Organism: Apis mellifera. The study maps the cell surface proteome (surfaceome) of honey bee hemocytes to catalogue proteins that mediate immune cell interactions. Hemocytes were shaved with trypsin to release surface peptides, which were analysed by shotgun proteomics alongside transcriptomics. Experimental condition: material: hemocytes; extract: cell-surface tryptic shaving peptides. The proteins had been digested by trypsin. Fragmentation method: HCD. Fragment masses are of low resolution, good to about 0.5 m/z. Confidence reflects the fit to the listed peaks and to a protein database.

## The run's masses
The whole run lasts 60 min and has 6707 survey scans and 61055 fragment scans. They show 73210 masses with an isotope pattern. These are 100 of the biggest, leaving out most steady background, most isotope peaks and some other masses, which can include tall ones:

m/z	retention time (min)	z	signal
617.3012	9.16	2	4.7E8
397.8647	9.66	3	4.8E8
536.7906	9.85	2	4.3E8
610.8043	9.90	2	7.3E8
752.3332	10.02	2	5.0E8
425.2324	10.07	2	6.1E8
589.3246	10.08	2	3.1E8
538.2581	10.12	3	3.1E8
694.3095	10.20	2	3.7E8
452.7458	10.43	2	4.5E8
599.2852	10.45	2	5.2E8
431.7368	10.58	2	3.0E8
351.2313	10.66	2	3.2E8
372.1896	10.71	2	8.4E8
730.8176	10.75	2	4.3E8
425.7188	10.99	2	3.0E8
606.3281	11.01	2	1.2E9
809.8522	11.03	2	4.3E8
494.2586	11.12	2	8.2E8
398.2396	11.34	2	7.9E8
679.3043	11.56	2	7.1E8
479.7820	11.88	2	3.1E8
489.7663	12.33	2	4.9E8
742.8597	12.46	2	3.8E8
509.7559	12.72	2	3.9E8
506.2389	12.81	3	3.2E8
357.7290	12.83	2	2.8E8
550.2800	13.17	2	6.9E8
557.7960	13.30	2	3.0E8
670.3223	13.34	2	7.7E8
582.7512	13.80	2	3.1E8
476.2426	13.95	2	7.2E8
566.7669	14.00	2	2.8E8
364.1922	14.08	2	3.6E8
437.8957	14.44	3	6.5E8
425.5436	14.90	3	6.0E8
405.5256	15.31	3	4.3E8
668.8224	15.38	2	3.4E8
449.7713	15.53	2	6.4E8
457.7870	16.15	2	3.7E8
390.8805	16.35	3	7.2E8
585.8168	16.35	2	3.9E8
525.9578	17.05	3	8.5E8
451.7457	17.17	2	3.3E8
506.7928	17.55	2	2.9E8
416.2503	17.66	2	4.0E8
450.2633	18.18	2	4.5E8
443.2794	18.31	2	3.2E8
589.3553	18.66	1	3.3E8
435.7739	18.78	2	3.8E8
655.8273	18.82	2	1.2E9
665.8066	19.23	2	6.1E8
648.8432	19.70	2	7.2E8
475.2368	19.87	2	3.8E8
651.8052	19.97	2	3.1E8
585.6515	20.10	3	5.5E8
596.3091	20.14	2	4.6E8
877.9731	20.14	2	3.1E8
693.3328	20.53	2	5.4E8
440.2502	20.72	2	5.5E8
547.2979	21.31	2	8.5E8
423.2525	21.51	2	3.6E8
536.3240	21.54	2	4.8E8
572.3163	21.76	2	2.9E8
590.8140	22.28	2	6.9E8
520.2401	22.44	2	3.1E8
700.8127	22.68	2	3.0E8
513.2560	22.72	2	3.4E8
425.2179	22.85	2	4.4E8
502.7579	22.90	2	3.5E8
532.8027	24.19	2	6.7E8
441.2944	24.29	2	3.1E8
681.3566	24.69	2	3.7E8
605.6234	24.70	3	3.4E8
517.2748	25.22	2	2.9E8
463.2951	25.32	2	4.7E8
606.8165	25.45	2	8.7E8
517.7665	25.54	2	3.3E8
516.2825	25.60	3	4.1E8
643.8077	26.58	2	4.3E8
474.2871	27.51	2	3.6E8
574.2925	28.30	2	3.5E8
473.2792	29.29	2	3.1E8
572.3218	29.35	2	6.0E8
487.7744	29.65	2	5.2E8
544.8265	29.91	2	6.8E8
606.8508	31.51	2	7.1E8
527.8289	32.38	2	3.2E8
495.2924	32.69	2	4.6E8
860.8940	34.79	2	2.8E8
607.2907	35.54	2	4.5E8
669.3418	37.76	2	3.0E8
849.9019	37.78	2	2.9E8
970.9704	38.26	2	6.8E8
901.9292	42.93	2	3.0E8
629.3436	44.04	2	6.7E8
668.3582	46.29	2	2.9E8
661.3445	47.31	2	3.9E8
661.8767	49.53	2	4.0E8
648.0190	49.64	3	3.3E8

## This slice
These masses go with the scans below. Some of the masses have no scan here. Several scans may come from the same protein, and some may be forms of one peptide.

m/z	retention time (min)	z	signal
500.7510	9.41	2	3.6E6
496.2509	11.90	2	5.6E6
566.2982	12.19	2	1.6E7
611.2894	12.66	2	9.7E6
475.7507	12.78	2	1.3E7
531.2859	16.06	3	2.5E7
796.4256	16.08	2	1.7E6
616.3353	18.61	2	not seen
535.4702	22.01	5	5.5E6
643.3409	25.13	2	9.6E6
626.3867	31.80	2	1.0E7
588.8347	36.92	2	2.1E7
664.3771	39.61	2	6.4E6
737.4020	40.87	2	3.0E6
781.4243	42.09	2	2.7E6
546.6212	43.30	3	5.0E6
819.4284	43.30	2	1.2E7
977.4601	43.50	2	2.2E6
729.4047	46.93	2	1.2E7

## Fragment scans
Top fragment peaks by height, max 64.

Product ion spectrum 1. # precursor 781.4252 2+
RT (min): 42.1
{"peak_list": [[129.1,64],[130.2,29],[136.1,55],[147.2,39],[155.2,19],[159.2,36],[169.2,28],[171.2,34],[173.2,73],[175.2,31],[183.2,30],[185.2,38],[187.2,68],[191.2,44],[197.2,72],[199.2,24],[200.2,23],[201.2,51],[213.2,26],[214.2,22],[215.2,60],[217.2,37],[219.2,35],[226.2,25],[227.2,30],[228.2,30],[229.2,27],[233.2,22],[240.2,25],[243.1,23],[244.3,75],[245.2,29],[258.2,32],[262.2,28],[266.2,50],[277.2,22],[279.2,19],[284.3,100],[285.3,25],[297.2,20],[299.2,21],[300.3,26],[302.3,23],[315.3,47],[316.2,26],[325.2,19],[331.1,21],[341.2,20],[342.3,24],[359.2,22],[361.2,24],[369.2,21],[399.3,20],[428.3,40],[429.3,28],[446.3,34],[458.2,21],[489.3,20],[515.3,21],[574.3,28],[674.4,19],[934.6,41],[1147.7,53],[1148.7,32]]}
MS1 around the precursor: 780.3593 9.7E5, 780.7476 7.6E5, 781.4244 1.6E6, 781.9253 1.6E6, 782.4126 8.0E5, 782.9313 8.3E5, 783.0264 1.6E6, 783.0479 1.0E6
Ranking: {"ITSLGGVFNVQMAPK": "almost certain"}
Peak annotations: 129.1: y1-H2O, 147.2: y1, 187.2: a2, 197.2: b2-H2O, 215.2: b2, 226.2: y2-H2O, 227.2: y2-NH3, 244.3: y2, 284.3: b3-H2O, 297.2: y3-H2O, 302.3: b3, 315.3: y3, 428.3: y4-H2O, 446.3: y4, 574.3: y5, 674.4: y13^2, 934.6: y8, 1147.7: y11, 1148.7: y11 iso1

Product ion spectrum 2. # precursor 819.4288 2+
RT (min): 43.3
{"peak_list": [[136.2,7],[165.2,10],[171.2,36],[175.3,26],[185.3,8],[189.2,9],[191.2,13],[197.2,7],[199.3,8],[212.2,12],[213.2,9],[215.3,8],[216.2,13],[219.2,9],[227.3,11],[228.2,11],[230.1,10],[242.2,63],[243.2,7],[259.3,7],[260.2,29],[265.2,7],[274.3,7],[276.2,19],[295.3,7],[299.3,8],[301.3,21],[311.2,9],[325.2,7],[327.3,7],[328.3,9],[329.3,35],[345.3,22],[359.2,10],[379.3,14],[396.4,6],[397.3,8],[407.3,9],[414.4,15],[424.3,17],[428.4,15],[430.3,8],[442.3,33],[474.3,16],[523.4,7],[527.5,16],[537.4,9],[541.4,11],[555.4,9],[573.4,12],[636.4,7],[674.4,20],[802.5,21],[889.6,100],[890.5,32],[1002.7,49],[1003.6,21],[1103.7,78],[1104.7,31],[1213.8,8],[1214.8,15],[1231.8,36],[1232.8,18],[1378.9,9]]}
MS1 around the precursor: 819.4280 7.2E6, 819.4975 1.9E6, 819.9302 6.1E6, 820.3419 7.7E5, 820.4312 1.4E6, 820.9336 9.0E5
Ranking: {"TSAFQTISQTVEAVR": "almost certain"}
Peak annotations: 171.2: b2-H2O, 175.3: y1, 189.2: b2, 242.2: b3-H2O, 260.2: b3, 274.3: y2, 327.3: y3-H2O, 328.3: y3-NH3, 345.3: y3, 379.3: a4, 407.3: b4, 474.3: y4, 555.4: y5-H2O, 573.4: y5, 636.4: b6, 674.4: y6, 802.5: y7, 889.6: y8, 890.5: y8 iso1, 1002.7: y9, 1003.6: y9 iso1, 1103.7: y10, 1104.7: y10 iso1, 1213.8: y11-H2O, 1214.8: y11-NH3, 1231.8: y11, 1232.8: y11 iso1, 1378.9: y12

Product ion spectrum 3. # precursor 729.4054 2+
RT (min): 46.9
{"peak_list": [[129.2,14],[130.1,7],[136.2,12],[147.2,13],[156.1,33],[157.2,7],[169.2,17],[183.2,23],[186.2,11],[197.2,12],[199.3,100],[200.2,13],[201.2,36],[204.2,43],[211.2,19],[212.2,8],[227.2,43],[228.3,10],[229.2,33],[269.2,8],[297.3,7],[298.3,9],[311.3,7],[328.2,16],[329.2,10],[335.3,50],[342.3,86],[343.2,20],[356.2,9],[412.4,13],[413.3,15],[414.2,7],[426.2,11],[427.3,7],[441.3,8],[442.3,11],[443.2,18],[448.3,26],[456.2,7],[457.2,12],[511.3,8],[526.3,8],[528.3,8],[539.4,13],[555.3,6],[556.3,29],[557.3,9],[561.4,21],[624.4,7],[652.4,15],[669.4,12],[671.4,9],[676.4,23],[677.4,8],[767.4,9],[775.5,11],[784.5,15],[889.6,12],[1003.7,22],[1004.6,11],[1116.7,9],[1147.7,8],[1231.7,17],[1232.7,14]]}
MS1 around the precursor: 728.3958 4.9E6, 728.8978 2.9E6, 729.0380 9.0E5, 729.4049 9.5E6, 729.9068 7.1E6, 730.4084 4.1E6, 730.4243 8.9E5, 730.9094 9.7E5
Ranking: {"ILDINNVDLIMGK": "almost certain"}
Peak annotations: 129.2: y1-H2O, 147.2: y1, 186.2: y2-H2O, 199.3: a2, 204.2: y2, 227.2: b2, 335.3: y3, 342.3: b3, 448.3: y4, 561.4: y5, 676.4: y6, 677.4: y6 iso1, 775.5: y7, 889.6: y8, 1003.7: y9, 1004.6: y9 iso1, 1116.7: y10, 1231.7: y11, 1232.7: y11 iso1

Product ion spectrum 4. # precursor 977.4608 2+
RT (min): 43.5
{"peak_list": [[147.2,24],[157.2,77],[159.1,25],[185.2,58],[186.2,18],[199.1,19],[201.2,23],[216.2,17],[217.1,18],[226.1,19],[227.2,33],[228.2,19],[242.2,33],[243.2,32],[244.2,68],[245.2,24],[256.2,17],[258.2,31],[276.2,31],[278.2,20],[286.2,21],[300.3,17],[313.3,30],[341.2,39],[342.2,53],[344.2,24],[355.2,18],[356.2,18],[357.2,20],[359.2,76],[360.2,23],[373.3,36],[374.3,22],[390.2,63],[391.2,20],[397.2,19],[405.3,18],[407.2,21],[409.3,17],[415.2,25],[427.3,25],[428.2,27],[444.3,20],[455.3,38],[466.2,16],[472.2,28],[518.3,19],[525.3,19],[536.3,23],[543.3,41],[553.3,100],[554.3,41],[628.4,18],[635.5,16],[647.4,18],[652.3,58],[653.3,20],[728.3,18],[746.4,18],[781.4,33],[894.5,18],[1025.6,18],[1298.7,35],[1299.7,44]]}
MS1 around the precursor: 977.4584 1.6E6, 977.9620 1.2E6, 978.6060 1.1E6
Ranking: not identified

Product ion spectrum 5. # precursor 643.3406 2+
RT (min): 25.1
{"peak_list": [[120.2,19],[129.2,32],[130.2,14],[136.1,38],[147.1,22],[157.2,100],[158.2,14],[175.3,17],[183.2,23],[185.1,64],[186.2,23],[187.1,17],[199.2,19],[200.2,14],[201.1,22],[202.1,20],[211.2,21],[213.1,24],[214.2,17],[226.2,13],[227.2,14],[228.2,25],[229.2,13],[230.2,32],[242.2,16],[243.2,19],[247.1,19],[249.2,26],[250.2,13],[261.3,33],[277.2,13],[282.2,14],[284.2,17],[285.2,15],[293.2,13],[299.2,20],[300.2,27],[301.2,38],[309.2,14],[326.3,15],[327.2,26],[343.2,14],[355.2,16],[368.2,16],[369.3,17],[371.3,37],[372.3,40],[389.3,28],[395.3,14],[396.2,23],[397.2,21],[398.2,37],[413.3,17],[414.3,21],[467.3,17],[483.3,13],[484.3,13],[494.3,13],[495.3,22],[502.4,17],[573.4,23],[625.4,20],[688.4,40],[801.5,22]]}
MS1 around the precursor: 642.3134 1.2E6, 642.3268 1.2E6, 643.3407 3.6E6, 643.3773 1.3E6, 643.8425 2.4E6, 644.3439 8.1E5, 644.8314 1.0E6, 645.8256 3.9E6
Ranking: {"ALNDAIDAIQNK": "almost certain"}
Peak annotations: 129.2: y1-H2O, 147.1: y1, 157.2: a2, 185.1: b2, 243.2: y2-H2O, 261.3: y2, 282.2: b3-NH3, 299.2: b3, 371.3: y3-H2O, 372.3: y3-NH3, 389.3: y3, 396.2: b4-H2O, 414.3: b4, 467.3: b5-H2O, 494.3: y9^2, 502.4: y4, 573.4: y5, 688.4: y6, 801.5: y7

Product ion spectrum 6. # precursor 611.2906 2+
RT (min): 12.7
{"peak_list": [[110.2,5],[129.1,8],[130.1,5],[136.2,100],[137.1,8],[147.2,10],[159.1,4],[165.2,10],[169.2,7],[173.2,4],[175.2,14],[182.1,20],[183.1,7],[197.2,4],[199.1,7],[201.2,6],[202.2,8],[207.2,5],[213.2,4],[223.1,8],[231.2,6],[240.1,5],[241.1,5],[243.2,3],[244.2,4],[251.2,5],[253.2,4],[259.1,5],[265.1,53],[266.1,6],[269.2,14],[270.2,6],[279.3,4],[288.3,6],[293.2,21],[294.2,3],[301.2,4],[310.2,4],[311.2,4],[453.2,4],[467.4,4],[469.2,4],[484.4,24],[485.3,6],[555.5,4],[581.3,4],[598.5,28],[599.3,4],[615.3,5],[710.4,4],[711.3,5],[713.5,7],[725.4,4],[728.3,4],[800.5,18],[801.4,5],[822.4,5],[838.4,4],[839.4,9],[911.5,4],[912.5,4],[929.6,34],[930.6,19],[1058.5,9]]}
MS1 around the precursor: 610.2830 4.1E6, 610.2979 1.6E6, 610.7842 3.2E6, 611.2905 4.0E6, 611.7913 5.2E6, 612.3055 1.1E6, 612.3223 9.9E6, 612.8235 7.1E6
Ranking: {"YEESDNPVIR": "almost certain"}
Peak annotations: 175.2: y1, 265.1: a2, 288.3: y2, 293.2: b2, 467.4: y4-NH3, 484.4: y4, 485.3: y4 iso1, 598.5: y5, 599.3: y5 iso1, 710.4: a6, 713.5: y6, 800.5: y7, 801.4: y7 iso1, 911.5: y8-H2O, 912.5: y8-NH3, 929.6: y8, 930.6: y8 iso1, 1058.5: y9

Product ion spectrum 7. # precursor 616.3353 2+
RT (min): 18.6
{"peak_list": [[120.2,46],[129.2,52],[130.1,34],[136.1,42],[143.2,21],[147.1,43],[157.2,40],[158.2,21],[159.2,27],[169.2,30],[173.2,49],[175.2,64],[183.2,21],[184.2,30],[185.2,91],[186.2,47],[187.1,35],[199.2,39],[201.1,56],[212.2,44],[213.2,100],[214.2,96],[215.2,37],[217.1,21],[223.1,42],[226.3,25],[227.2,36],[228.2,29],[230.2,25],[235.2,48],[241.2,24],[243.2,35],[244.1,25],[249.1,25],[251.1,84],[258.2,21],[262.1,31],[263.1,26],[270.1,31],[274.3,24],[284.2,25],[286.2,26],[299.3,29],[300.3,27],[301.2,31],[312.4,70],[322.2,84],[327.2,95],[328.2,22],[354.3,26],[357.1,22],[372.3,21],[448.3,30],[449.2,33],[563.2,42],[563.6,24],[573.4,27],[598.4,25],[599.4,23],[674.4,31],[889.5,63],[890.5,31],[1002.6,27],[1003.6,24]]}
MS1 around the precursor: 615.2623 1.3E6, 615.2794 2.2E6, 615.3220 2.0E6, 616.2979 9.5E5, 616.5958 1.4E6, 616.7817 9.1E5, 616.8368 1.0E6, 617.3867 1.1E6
Relative to scan 2, the neutral mass is about 406.19 Da lighter. Shared peaks include that scan's y1, y2, y5, y6, y8 and y9. Moved by the same mass: that scan's b6 to 230.2 (b2 here).
Ranking: {"QTISQTVEAVR": "highly likely"}
Peak annotations: 157.2: y1-H2O, 175.2: y1, 212.2: b2-H2O, 230.2: b2, 274.3: y2, 327.2: y3-H2O, 573.4: y5, 674.4: y6, 889.5: y8, 890.5: y8 iso1, 1002.6: y9

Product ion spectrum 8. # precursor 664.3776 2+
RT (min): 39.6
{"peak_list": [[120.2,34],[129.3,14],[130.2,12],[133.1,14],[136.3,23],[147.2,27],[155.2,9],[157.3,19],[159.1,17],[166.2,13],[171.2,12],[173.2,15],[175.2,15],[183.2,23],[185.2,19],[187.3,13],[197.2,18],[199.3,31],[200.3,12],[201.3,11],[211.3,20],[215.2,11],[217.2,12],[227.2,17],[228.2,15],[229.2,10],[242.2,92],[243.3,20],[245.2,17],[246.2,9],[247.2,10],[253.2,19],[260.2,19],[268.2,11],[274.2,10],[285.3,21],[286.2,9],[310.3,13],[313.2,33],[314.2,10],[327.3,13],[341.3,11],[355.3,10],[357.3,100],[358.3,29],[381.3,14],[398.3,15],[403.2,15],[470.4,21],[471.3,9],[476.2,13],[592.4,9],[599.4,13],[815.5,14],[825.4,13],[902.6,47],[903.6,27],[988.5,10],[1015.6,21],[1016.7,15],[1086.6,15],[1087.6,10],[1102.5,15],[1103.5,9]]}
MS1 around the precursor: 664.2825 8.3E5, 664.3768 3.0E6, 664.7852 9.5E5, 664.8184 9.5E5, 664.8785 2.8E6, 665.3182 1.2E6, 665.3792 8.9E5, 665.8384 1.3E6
Ranking: {"AGLALSTDELPIK": "almost certain"}
Peak annotations: 147.2: y1, 242.2: b3, 260.2: y2, 285.3: a4, 313.2: b4, 357.3: y3, 358.3: y3 iso1, 398.3: a5, 470.4: y4, 471.3: y4 iso1, 599.4: y5, 815.5: y7, 902.6: y8, 903.6: y8 iso1, 1015.6: y9, 1016.7: y9 iso1, 1086.6: y10, 1087.6: y10 iso1

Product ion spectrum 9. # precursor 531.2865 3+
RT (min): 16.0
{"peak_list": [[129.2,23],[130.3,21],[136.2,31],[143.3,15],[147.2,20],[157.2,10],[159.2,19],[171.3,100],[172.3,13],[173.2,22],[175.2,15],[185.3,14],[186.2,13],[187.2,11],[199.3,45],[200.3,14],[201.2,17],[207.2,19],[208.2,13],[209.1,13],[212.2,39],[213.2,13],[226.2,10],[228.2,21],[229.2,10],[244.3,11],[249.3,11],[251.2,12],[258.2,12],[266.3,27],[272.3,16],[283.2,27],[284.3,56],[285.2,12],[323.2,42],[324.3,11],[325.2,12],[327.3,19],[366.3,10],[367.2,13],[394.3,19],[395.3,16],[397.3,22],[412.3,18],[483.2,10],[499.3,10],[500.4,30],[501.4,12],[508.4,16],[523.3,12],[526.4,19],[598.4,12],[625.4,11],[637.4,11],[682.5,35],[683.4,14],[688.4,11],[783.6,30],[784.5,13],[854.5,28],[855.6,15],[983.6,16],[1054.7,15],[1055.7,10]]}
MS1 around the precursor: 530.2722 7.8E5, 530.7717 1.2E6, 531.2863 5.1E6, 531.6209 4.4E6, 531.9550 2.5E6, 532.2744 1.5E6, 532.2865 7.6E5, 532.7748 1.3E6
Ranking: {"VVQPNAEATGVELHK": "almost certain"}
Peak annotations: 129.2: y1-H2O, 147.2: y1, 171.3: a2, 199.3: b2, 266.3: y2-H2O, 284.3: y2, 327.3: b3, 397.3: y3, 508.4: y4-H2O, 526.4: y4, 598.4: b12^2, 625.4: y5, 682.5: y6, 683.4: y6 iso1, 783.6: y7, 784.5: y7 iso1, 854.5: y8, 855.6: y8 iso1, 983.6: y9, 1054.7: y10, 1055.7: y10 iso1

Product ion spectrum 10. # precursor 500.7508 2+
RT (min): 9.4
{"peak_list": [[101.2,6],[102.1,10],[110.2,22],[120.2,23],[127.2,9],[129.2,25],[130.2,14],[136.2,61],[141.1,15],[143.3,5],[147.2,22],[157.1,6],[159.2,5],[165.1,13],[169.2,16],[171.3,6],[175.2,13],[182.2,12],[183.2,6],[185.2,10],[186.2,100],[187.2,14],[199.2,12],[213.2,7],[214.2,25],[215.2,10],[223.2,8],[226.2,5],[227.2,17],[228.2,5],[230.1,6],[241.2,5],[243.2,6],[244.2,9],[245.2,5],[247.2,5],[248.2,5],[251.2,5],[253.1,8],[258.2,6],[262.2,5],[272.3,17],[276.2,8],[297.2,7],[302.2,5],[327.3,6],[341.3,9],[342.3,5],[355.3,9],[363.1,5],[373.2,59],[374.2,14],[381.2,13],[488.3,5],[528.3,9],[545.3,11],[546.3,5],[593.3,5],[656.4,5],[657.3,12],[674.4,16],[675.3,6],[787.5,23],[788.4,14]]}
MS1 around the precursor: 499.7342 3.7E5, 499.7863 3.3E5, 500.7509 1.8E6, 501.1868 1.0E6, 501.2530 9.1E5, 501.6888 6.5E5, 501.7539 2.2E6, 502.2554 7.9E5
Ranking: {"NVIEGDPEK": "almost certain"}
Peak annotations: 129.2: y1-H2O, 147.2: y1, 186.2: a2, 214.2: b2, 258.2: y2-H2O, 276.2: y2, 327.3: b3, 355.3: y3-H2O, 373.2: y3, 374.2: y3 iso1, 488.3: y4, 528.3: y5-NH3, 545.3: y5, 546.3: y5 iso1, 656.4: y6-H2O, 657.3: y6-NH3, 674.4: y6, 675.3: y6 iso1, 787.5: y7, 788.4: y7 iso1

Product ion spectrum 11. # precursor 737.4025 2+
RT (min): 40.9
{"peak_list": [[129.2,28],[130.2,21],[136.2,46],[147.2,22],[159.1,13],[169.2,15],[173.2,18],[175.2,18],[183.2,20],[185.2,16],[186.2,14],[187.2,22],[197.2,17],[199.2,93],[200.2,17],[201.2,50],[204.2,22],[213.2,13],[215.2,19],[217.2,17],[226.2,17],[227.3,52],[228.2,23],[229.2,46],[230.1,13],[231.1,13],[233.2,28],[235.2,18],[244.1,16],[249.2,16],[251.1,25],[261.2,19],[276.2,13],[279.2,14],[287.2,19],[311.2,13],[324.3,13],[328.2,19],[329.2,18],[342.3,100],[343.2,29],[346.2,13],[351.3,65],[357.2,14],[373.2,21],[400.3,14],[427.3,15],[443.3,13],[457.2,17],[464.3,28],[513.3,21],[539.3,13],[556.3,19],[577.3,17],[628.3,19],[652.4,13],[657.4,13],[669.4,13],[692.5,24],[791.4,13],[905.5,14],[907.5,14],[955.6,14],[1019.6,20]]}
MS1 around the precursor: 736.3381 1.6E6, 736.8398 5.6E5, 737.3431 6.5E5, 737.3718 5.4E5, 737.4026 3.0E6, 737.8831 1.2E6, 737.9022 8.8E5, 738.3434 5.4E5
Compared with scan 3, the neutral mass is about 15.99 Da heavier. Shared peaks include that scan's b2, b3, y1 and y2. Shifted by that mass: that scan's y3 to 351.3, y4 to 464.3, y5 to 577.3, y6 to 692.5, y7 to 791.4.
Ranking: {"ILDINNVDLIM[+15.9949]GK": "almost certain"}
Peak annotations: 129.2: y1-H2O, 147.2: y1, 187.2: y2-NH3, 199.2: a2, 204.2: y2, 227.3: b2, 324.3: b3-H2O, 342.3: b3, 351.3: y3, 427.3: a4, 464.3: y4, 577.3: y5, 692.5: y6, 791.4: y7, 905.5: y8, 1019.6: y9

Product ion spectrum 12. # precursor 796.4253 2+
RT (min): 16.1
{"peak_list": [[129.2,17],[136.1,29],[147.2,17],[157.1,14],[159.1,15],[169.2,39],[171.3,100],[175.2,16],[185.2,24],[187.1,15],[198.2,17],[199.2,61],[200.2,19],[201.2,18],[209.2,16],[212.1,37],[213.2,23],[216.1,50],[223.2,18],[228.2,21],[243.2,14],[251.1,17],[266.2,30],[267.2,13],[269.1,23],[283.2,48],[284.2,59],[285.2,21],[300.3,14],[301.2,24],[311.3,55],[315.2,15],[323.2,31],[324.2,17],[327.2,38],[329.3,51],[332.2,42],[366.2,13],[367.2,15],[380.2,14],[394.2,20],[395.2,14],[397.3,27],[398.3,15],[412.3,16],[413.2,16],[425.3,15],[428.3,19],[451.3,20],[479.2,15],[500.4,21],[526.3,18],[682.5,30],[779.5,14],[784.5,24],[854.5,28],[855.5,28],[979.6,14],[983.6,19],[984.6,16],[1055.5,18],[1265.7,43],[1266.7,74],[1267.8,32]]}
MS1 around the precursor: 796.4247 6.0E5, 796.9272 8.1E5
Same neutral mass as scan 9, at another charge and at about the same time. Shared peaks include scan 9's b3, y1, y2, y3, y4, y6, y8 and y9.
Ranking: {"VVQPNAEATGVELHK": "almost certain"}
Peak annotations: 129.2: y1-H2O, 147.2: y1, 171.3: a2, 199.2: b2, 266.2: y2-H2O, 284.2: y2, 327.2: b3, 397.3: y3, 526.3: y4, 682.5: y6, 854.5: y8, 983.6: y9, 1265.7: y12

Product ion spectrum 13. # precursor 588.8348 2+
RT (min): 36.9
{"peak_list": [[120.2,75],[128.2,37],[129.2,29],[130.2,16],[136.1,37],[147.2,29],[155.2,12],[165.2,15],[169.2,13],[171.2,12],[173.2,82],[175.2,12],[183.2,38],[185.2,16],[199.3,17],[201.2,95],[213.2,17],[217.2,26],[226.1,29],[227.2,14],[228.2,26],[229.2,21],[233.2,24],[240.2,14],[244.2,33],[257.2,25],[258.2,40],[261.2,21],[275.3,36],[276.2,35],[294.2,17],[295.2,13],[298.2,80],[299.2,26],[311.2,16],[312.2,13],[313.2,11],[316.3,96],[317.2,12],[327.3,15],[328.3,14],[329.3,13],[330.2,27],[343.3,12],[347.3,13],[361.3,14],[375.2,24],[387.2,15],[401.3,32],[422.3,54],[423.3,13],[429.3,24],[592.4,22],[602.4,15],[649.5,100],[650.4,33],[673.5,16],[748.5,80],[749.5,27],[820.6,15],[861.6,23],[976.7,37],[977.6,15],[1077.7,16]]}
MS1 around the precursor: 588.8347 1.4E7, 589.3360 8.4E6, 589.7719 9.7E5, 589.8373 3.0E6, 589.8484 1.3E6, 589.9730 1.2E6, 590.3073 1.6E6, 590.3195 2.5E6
Ranking: {"VTDIVGGLFQK": "almost certain"}
Peak annotations: 120.2: immonium F, 147.2: y1, 173.2: a2, 183.2: b2-H2O, 201.2: b2, 257.2: y2-H2O, 258.2: y2-NH3, 275.3: y2, 298.2: b3-H2O, 316.3: b3, 401.3: a4, 422.3: y3, 423.3: y3 iso1, 429.3: b4, 592.4: y5, 649.5: y6, 650.4: y6 iso1, 748.5: y7, 749.5: y7 iso1, 861.6: y8, 976.7: y9, 977.6: y9 iso1, 1077.7: y10

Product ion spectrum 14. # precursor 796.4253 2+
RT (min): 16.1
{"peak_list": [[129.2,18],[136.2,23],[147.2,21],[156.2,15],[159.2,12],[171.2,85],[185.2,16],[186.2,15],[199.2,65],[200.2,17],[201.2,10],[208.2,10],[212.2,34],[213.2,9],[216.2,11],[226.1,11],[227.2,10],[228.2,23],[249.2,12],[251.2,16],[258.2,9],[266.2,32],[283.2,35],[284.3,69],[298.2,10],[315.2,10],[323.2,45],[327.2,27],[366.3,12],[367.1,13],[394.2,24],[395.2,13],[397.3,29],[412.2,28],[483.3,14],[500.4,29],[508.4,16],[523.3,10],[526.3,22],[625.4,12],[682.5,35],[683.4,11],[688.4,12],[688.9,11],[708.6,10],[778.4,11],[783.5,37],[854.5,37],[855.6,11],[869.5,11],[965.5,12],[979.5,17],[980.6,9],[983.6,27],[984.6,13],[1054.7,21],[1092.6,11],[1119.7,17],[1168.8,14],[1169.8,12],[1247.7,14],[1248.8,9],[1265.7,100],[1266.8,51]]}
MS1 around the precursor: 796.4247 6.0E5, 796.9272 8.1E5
The same precursor as scan 12 and at about the same time. Shared peaks include scan 12's y1, y2, y3, y4, y6, y8, y9 and y12.
Ranking: {"VVQPNAEATGVELHK": "almost certain"}
Peak annotations: 129.2: y1-H2O, 147.2: y1, 171.2: a2, 199.2: b2, 266.2: y2-H2O, 284.3: y2, 327.2: b3, 397.3: y3, 508.4: y4-H2O, 526.3: y4, 625.4: y5, 682.5: y6, 683.4: y6 iso1, 783.5: y7, 854.5: y8, 855.6: y8 iso1, 983.6: y9, 984.6: y9 iso1, 1054.7: y10, 1168.8: y11, 1169.8: y11 iso1, 1247.7: y12-H2O, 1248.8: y12-H2O iso1, 1265.7: y12, 1266.8: y12 iso1

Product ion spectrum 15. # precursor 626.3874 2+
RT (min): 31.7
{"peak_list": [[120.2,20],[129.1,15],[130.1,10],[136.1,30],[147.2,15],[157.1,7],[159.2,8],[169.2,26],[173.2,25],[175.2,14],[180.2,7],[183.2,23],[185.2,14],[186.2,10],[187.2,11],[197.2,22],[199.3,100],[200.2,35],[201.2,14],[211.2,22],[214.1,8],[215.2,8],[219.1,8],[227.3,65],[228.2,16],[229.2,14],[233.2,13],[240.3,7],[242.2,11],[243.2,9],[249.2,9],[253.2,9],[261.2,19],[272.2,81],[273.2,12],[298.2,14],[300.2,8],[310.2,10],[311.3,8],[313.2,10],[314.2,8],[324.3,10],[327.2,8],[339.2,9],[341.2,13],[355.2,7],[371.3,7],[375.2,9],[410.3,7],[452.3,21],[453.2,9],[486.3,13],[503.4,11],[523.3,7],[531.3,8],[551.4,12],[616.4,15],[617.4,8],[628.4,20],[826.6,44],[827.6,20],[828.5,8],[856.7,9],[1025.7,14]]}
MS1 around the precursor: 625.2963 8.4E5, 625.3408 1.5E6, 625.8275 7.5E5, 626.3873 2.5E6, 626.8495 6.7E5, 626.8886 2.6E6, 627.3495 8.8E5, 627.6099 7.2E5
Ranking: {"LIAQPLIQVEK": "almost certain"}
Peak annotations: 129.1: y1-H2O, 147.2: y1, 199.3: a2, 227.3: b2, 298.2: b3, 375.2: y3, 486.3: y4-NH3, 503.4: y4, 523.3: b5, 616.4: y5, 826.6: y7, 827.6: y7 iso1, 1025.7: y9

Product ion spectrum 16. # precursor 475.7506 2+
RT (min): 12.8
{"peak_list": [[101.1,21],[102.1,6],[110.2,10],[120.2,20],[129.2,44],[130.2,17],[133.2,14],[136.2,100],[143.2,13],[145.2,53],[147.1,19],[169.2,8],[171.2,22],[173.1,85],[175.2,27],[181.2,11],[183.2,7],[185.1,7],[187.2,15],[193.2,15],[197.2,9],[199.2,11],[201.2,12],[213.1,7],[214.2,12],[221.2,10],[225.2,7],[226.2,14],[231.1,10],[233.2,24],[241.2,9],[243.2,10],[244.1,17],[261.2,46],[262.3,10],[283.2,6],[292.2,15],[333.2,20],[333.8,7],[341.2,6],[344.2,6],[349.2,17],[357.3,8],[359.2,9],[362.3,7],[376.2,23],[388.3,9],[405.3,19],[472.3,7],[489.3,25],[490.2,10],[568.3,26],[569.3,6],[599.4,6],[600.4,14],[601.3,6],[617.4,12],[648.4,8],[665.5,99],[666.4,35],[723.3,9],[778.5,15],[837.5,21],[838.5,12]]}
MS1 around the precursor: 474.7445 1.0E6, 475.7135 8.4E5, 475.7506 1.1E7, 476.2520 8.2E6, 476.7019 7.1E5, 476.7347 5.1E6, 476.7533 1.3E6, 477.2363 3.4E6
Ranking: {"LGYQLDNK": "almost certain"}
Peak annotations: 129.2: y1-H2O, 136.2: immonium Y, 143.2: a2, 147.1: y1, 171.2: b2, 243.2: y2-H2O, 244.1: y2-NH3, 261.2: y2, 359.2: y3-NH3, 376.2: y3, 472.3: y4-NH3, 489.3: y4, 490.2: y4 iso1, 599.4: y5-H2O, 600.4: y5-NH3, 601.3: y5-NH3 iso1, 617.4: y5, 837.5: y7, 838.5: y7 iso1

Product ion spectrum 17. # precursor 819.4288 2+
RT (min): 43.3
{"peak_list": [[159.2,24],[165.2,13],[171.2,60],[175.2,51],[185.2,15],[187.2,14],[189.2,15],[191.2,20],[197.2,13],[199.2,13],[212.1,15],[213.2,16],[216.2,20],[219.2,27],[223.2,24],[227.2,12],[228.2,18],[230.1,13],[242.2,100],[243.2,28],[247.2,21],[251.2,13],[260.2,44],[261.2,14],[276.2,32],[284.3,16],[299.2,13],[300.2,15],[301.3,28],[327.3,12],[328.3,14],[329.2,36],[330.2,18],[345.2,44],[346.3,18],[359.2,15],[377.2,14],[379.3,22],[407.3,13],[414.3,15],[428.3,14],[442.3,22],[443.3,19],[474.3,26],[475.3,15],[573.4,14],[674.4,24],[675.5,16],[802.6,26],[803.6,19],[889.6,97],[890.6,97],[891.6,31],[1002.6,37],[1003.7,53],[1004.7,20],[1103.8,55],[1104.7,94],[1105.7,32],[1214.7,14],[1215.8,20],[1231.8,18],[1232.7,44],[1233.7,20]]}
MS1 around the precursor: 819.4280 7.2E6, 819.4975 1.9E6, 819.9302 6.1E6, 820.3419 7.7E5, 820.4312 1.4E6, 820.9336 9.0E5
The same precursor as scan 2 and at about the same time. The peaks in common include that scan's y4, y5, y6, y7, y8, y9, y10 and y11.
Ranking: {"TSAFQTISQTVEAVR": "almost certain"}
Peak annotations: 171.2: b2-H2O, 175.2: y1, 189.2: b2, 242.2: b3-H2O, 260.2: b3, 327.3: y3-H2O, 328.3: y3-NH3, 345.2: y3, 379.3: a4, 407.3: b4, 474.3: y4, 573.4: y5, 674.4: y6, 802.6: y7, 889.6: y8, 1002.6: y9, 1103.8: y10, 1214.7: y11-NH3, 1231.8: y11

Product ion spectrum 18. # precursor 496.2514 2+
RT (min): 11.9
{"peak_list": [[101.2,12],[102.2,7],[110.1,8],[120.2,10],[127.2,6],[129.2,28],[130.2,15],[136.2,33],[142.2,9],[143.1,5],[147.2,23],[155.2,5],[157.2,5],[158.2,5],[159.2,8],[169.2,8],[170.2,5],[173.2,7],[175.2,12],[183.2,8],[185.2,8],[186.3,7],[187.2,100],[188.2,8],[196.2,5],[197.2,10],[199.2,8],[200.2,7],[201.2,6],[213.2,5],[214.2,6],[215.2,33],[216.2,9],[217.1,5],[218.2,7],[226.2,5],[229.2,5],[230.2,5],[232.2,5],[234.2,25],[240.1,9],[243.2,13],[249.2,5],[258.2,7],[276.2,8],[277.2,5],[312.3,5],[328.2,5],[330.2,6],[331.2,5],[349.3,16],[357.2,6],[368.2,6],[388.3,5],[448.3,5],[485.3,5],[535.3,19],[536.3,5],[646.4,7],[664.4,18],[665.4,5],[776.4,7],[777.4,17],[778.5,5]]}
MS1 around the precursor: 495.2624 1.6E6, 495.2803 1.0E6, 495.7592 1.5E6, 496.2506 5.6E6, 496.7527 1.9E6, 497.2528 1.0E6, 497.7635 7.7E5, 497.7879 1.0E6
Ranking: {"DVIESVDSK": "almost certain"}
Peak annotations: 129.2: y1-H2O, 147.2: y1, 187.2: a2, 197.2: b2-H2O, 215.2: b2, 234.2: y2, 328.2: b3, 349.3: y3, 448.3: y4, 535.3: y5, 536.3: y5 iso1, 646.4: y6-H2O, 664.4: y6, 665.4: y6 iso1, 777.4: y7, 778.5: y7 iso1

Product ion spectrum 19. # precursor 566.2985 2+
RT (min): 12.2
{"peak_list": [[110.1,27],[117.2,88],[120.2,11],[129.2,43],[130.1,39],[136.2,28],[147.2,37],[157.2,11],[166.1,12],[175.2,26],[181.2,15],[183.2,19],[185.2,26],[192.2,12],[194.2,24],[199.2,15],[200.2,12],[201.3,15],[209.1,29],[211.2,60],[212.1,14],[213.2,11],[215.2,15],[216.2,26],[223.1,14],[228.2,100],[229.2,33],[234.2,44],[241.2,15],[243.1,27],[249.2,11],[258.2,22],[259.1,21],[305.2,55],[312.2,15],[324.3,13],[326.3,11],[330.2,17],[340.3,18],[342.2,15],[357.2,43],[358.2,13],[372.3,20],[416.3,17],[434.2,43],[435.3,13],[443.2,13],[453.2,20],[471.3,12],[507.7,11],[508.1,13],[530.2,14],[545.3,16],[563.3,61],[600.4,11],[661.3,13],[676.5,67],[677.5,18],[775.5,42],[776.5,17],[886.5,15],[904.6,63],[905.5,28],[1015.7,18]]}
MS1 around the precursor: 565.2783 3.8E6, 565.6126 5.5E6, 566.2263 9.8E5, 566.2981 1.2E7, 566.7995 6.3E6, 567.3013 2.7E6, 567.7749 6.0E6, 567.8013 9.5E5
Ranking: {"VQEVLEEASK": "almost certain"}
Peak annotations: 129.2: y1-H2O, 147.2: y1, 211.2: b2-NH3, 216.2: y2-H2O, 228.2: b2, 234.2: y2, 305.2: y3, 340.3: b3-NH3, 357.2: b3, 358.2: b3 iso1, 416.3: y4-H2O, 434.2: y4, 435.3: y4 iso1, 545.3: y5-H2O, 563.3: y5, 676.5: y6, 677.5: y6 iso1, 775.5: y7, 776.5: y7 iso1, 886.5: y8-H2O, 904.6: y8, 905.5: y8 iso1

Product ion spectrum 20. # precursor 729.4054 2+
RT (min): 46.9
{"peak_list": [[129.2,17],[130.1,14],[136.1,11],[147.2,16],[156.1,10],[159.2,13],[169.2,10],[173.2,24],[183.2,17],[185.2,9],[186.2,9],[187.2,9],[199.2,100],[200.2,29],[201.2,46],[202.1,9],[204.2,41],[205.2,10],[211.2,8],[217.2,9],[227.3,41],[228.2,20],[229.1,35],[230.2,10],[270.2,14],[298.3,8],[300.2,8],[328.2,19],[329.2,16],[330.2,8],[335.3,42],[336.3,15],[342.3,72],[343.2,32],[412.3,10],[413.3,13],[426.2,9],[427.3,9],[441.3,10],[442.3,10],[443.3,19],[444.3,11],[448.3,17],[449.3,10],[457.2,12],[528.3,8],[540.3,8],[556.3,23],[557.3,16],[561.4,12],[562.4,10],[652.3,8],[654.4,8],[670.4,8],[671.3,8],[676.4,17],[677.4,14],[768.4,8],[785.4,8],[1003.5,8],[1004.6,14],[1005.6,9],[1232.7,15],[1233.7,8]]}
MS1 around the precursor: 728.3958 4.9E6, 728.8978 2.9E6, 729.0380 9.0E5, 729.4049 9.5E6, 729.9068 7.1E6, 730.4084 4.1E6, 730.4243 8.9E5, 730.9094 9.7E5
Same precursor as scan 3 and at about the same time. Recurring here: that scan's b3, y1, y2, y3, y4, y5, y6 and y9.
Ranking: {"ILDINNVDLIMGK": "almost certain"}
Peak annotations: 129.2: y1-H2O, 147.2: y1, 187.2: y2-NH3, 199.2: a2, 204.2: y2, 227.3: b2, 335.3: y3, 342.3: b3, 427.3: a4, 448.3: y4, 561.4: y5, 676.4: y6, 1003.5: y9

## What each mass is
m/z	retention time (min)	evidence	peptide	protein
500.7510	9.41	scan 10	NVIEGDPEK	Mitochondrial import inner membrane translocase subunit TIM44 (A0A7M7R9U3)
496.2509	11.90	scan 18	DVIESVDSK	Mitochondrial import inner membrane translocase subunit TIM44 (A0A7M7R9U3)
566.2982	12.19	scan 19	VQEVLEEASK	Mitochondrial import inner membrane translocase subunit TIM44 (A0A7M7R9U3)
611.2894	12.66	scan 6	YEESDNPVIR	Mitochondrial import inner membrane translocase subunit TIM44 (A0A7M7R9U3)
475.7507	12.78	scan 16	LGYQLDNK	Mitochondrial import inner membrane translocase subunit TIM44 (A0A7M7R9U3)
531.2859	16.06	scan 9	VVQPNAEATGVELHK	Mitochondrial import inner membrane translocase subunit TIM44 (A0A7M7R9U3)
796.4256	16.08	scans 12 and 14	VVQPNAEATGVELHK	Mitochondrial import inner membrane translocase subunit TIM44 (A0A7M7R9U3)
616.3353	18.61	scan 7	QTISQTVEAVR	Mitochondrial import inner membrane translocase subunit TIM44 (A0A7M7R9U3)
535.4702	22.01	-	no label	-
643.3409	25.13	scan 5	ALNDAIDAIQNK	Eukaryotic translation initiation factor 2 subunit 1 (A0A7M7MLU6)
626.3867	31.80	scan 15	LIAQPLIQVEK	Mitochondrial import inner membrane translocase subunit TIM44 (A0A7M7R9U3)
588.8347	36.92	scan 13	VTDIVGGLFQK	Mitochondrial import inner membrane translocase subunit TIM44 (A0A7M7R9U3)
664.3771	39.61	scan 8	AGLALSTDELPIK	Eukaryotic translation initiation factor 2 subunit 1 (A0A7M7MLU6)
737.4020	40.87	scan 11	ILDINNVDLIM[+15.9949]GK	Mitochondrial import inner membrane translocase subunit TIM44 (A0A7M7R9U3)
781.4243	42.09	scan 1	ITSLGGVFNVQMAPK	Eukaryotic translation initiation factor 2 subunit 1 (A0A7M7MLU6)
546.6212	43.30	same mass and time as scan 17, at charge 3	TSAFQTISQTVEAVR	Mitochondrial import inner membrane translocase subunit TIM44 (A0A7M7R9U3)
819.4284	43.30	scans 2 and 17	TSAFQTISQTVEAVR	Mitochondrial import inner membrane translocase subunit TIM44 (A0A7M7R9U3)
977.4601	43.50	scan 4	no label	-
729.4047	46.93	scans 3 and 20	ILDINNVDLIMGK	Mitochondrial import inner membrane translocase subunit TIM44 (A0A7M7R9U3)

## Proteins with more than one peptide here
- Scans 1, 5 and 8: 3 peptides of Eukaryotic translation initiation factor 2 subunit 1 (LOC726500, A0A7M7MLU6). These scans cover residues 213-225 and 249-275 of its 334 residues.
- Scans 2, 3, 6, 7, 9, 10, 11, 12, 13, 14, 15, 16, 17, 18, 19 and 20: 11 peptides of Mitochondrial import inner membrane translocase subunit TIM44 (LOC412409, A0A7M7R9U3). These scans cover residues 136-145, 180-194, 218-241, 269-278, 287-297, 354-385 and 411-419 of its 456 residues.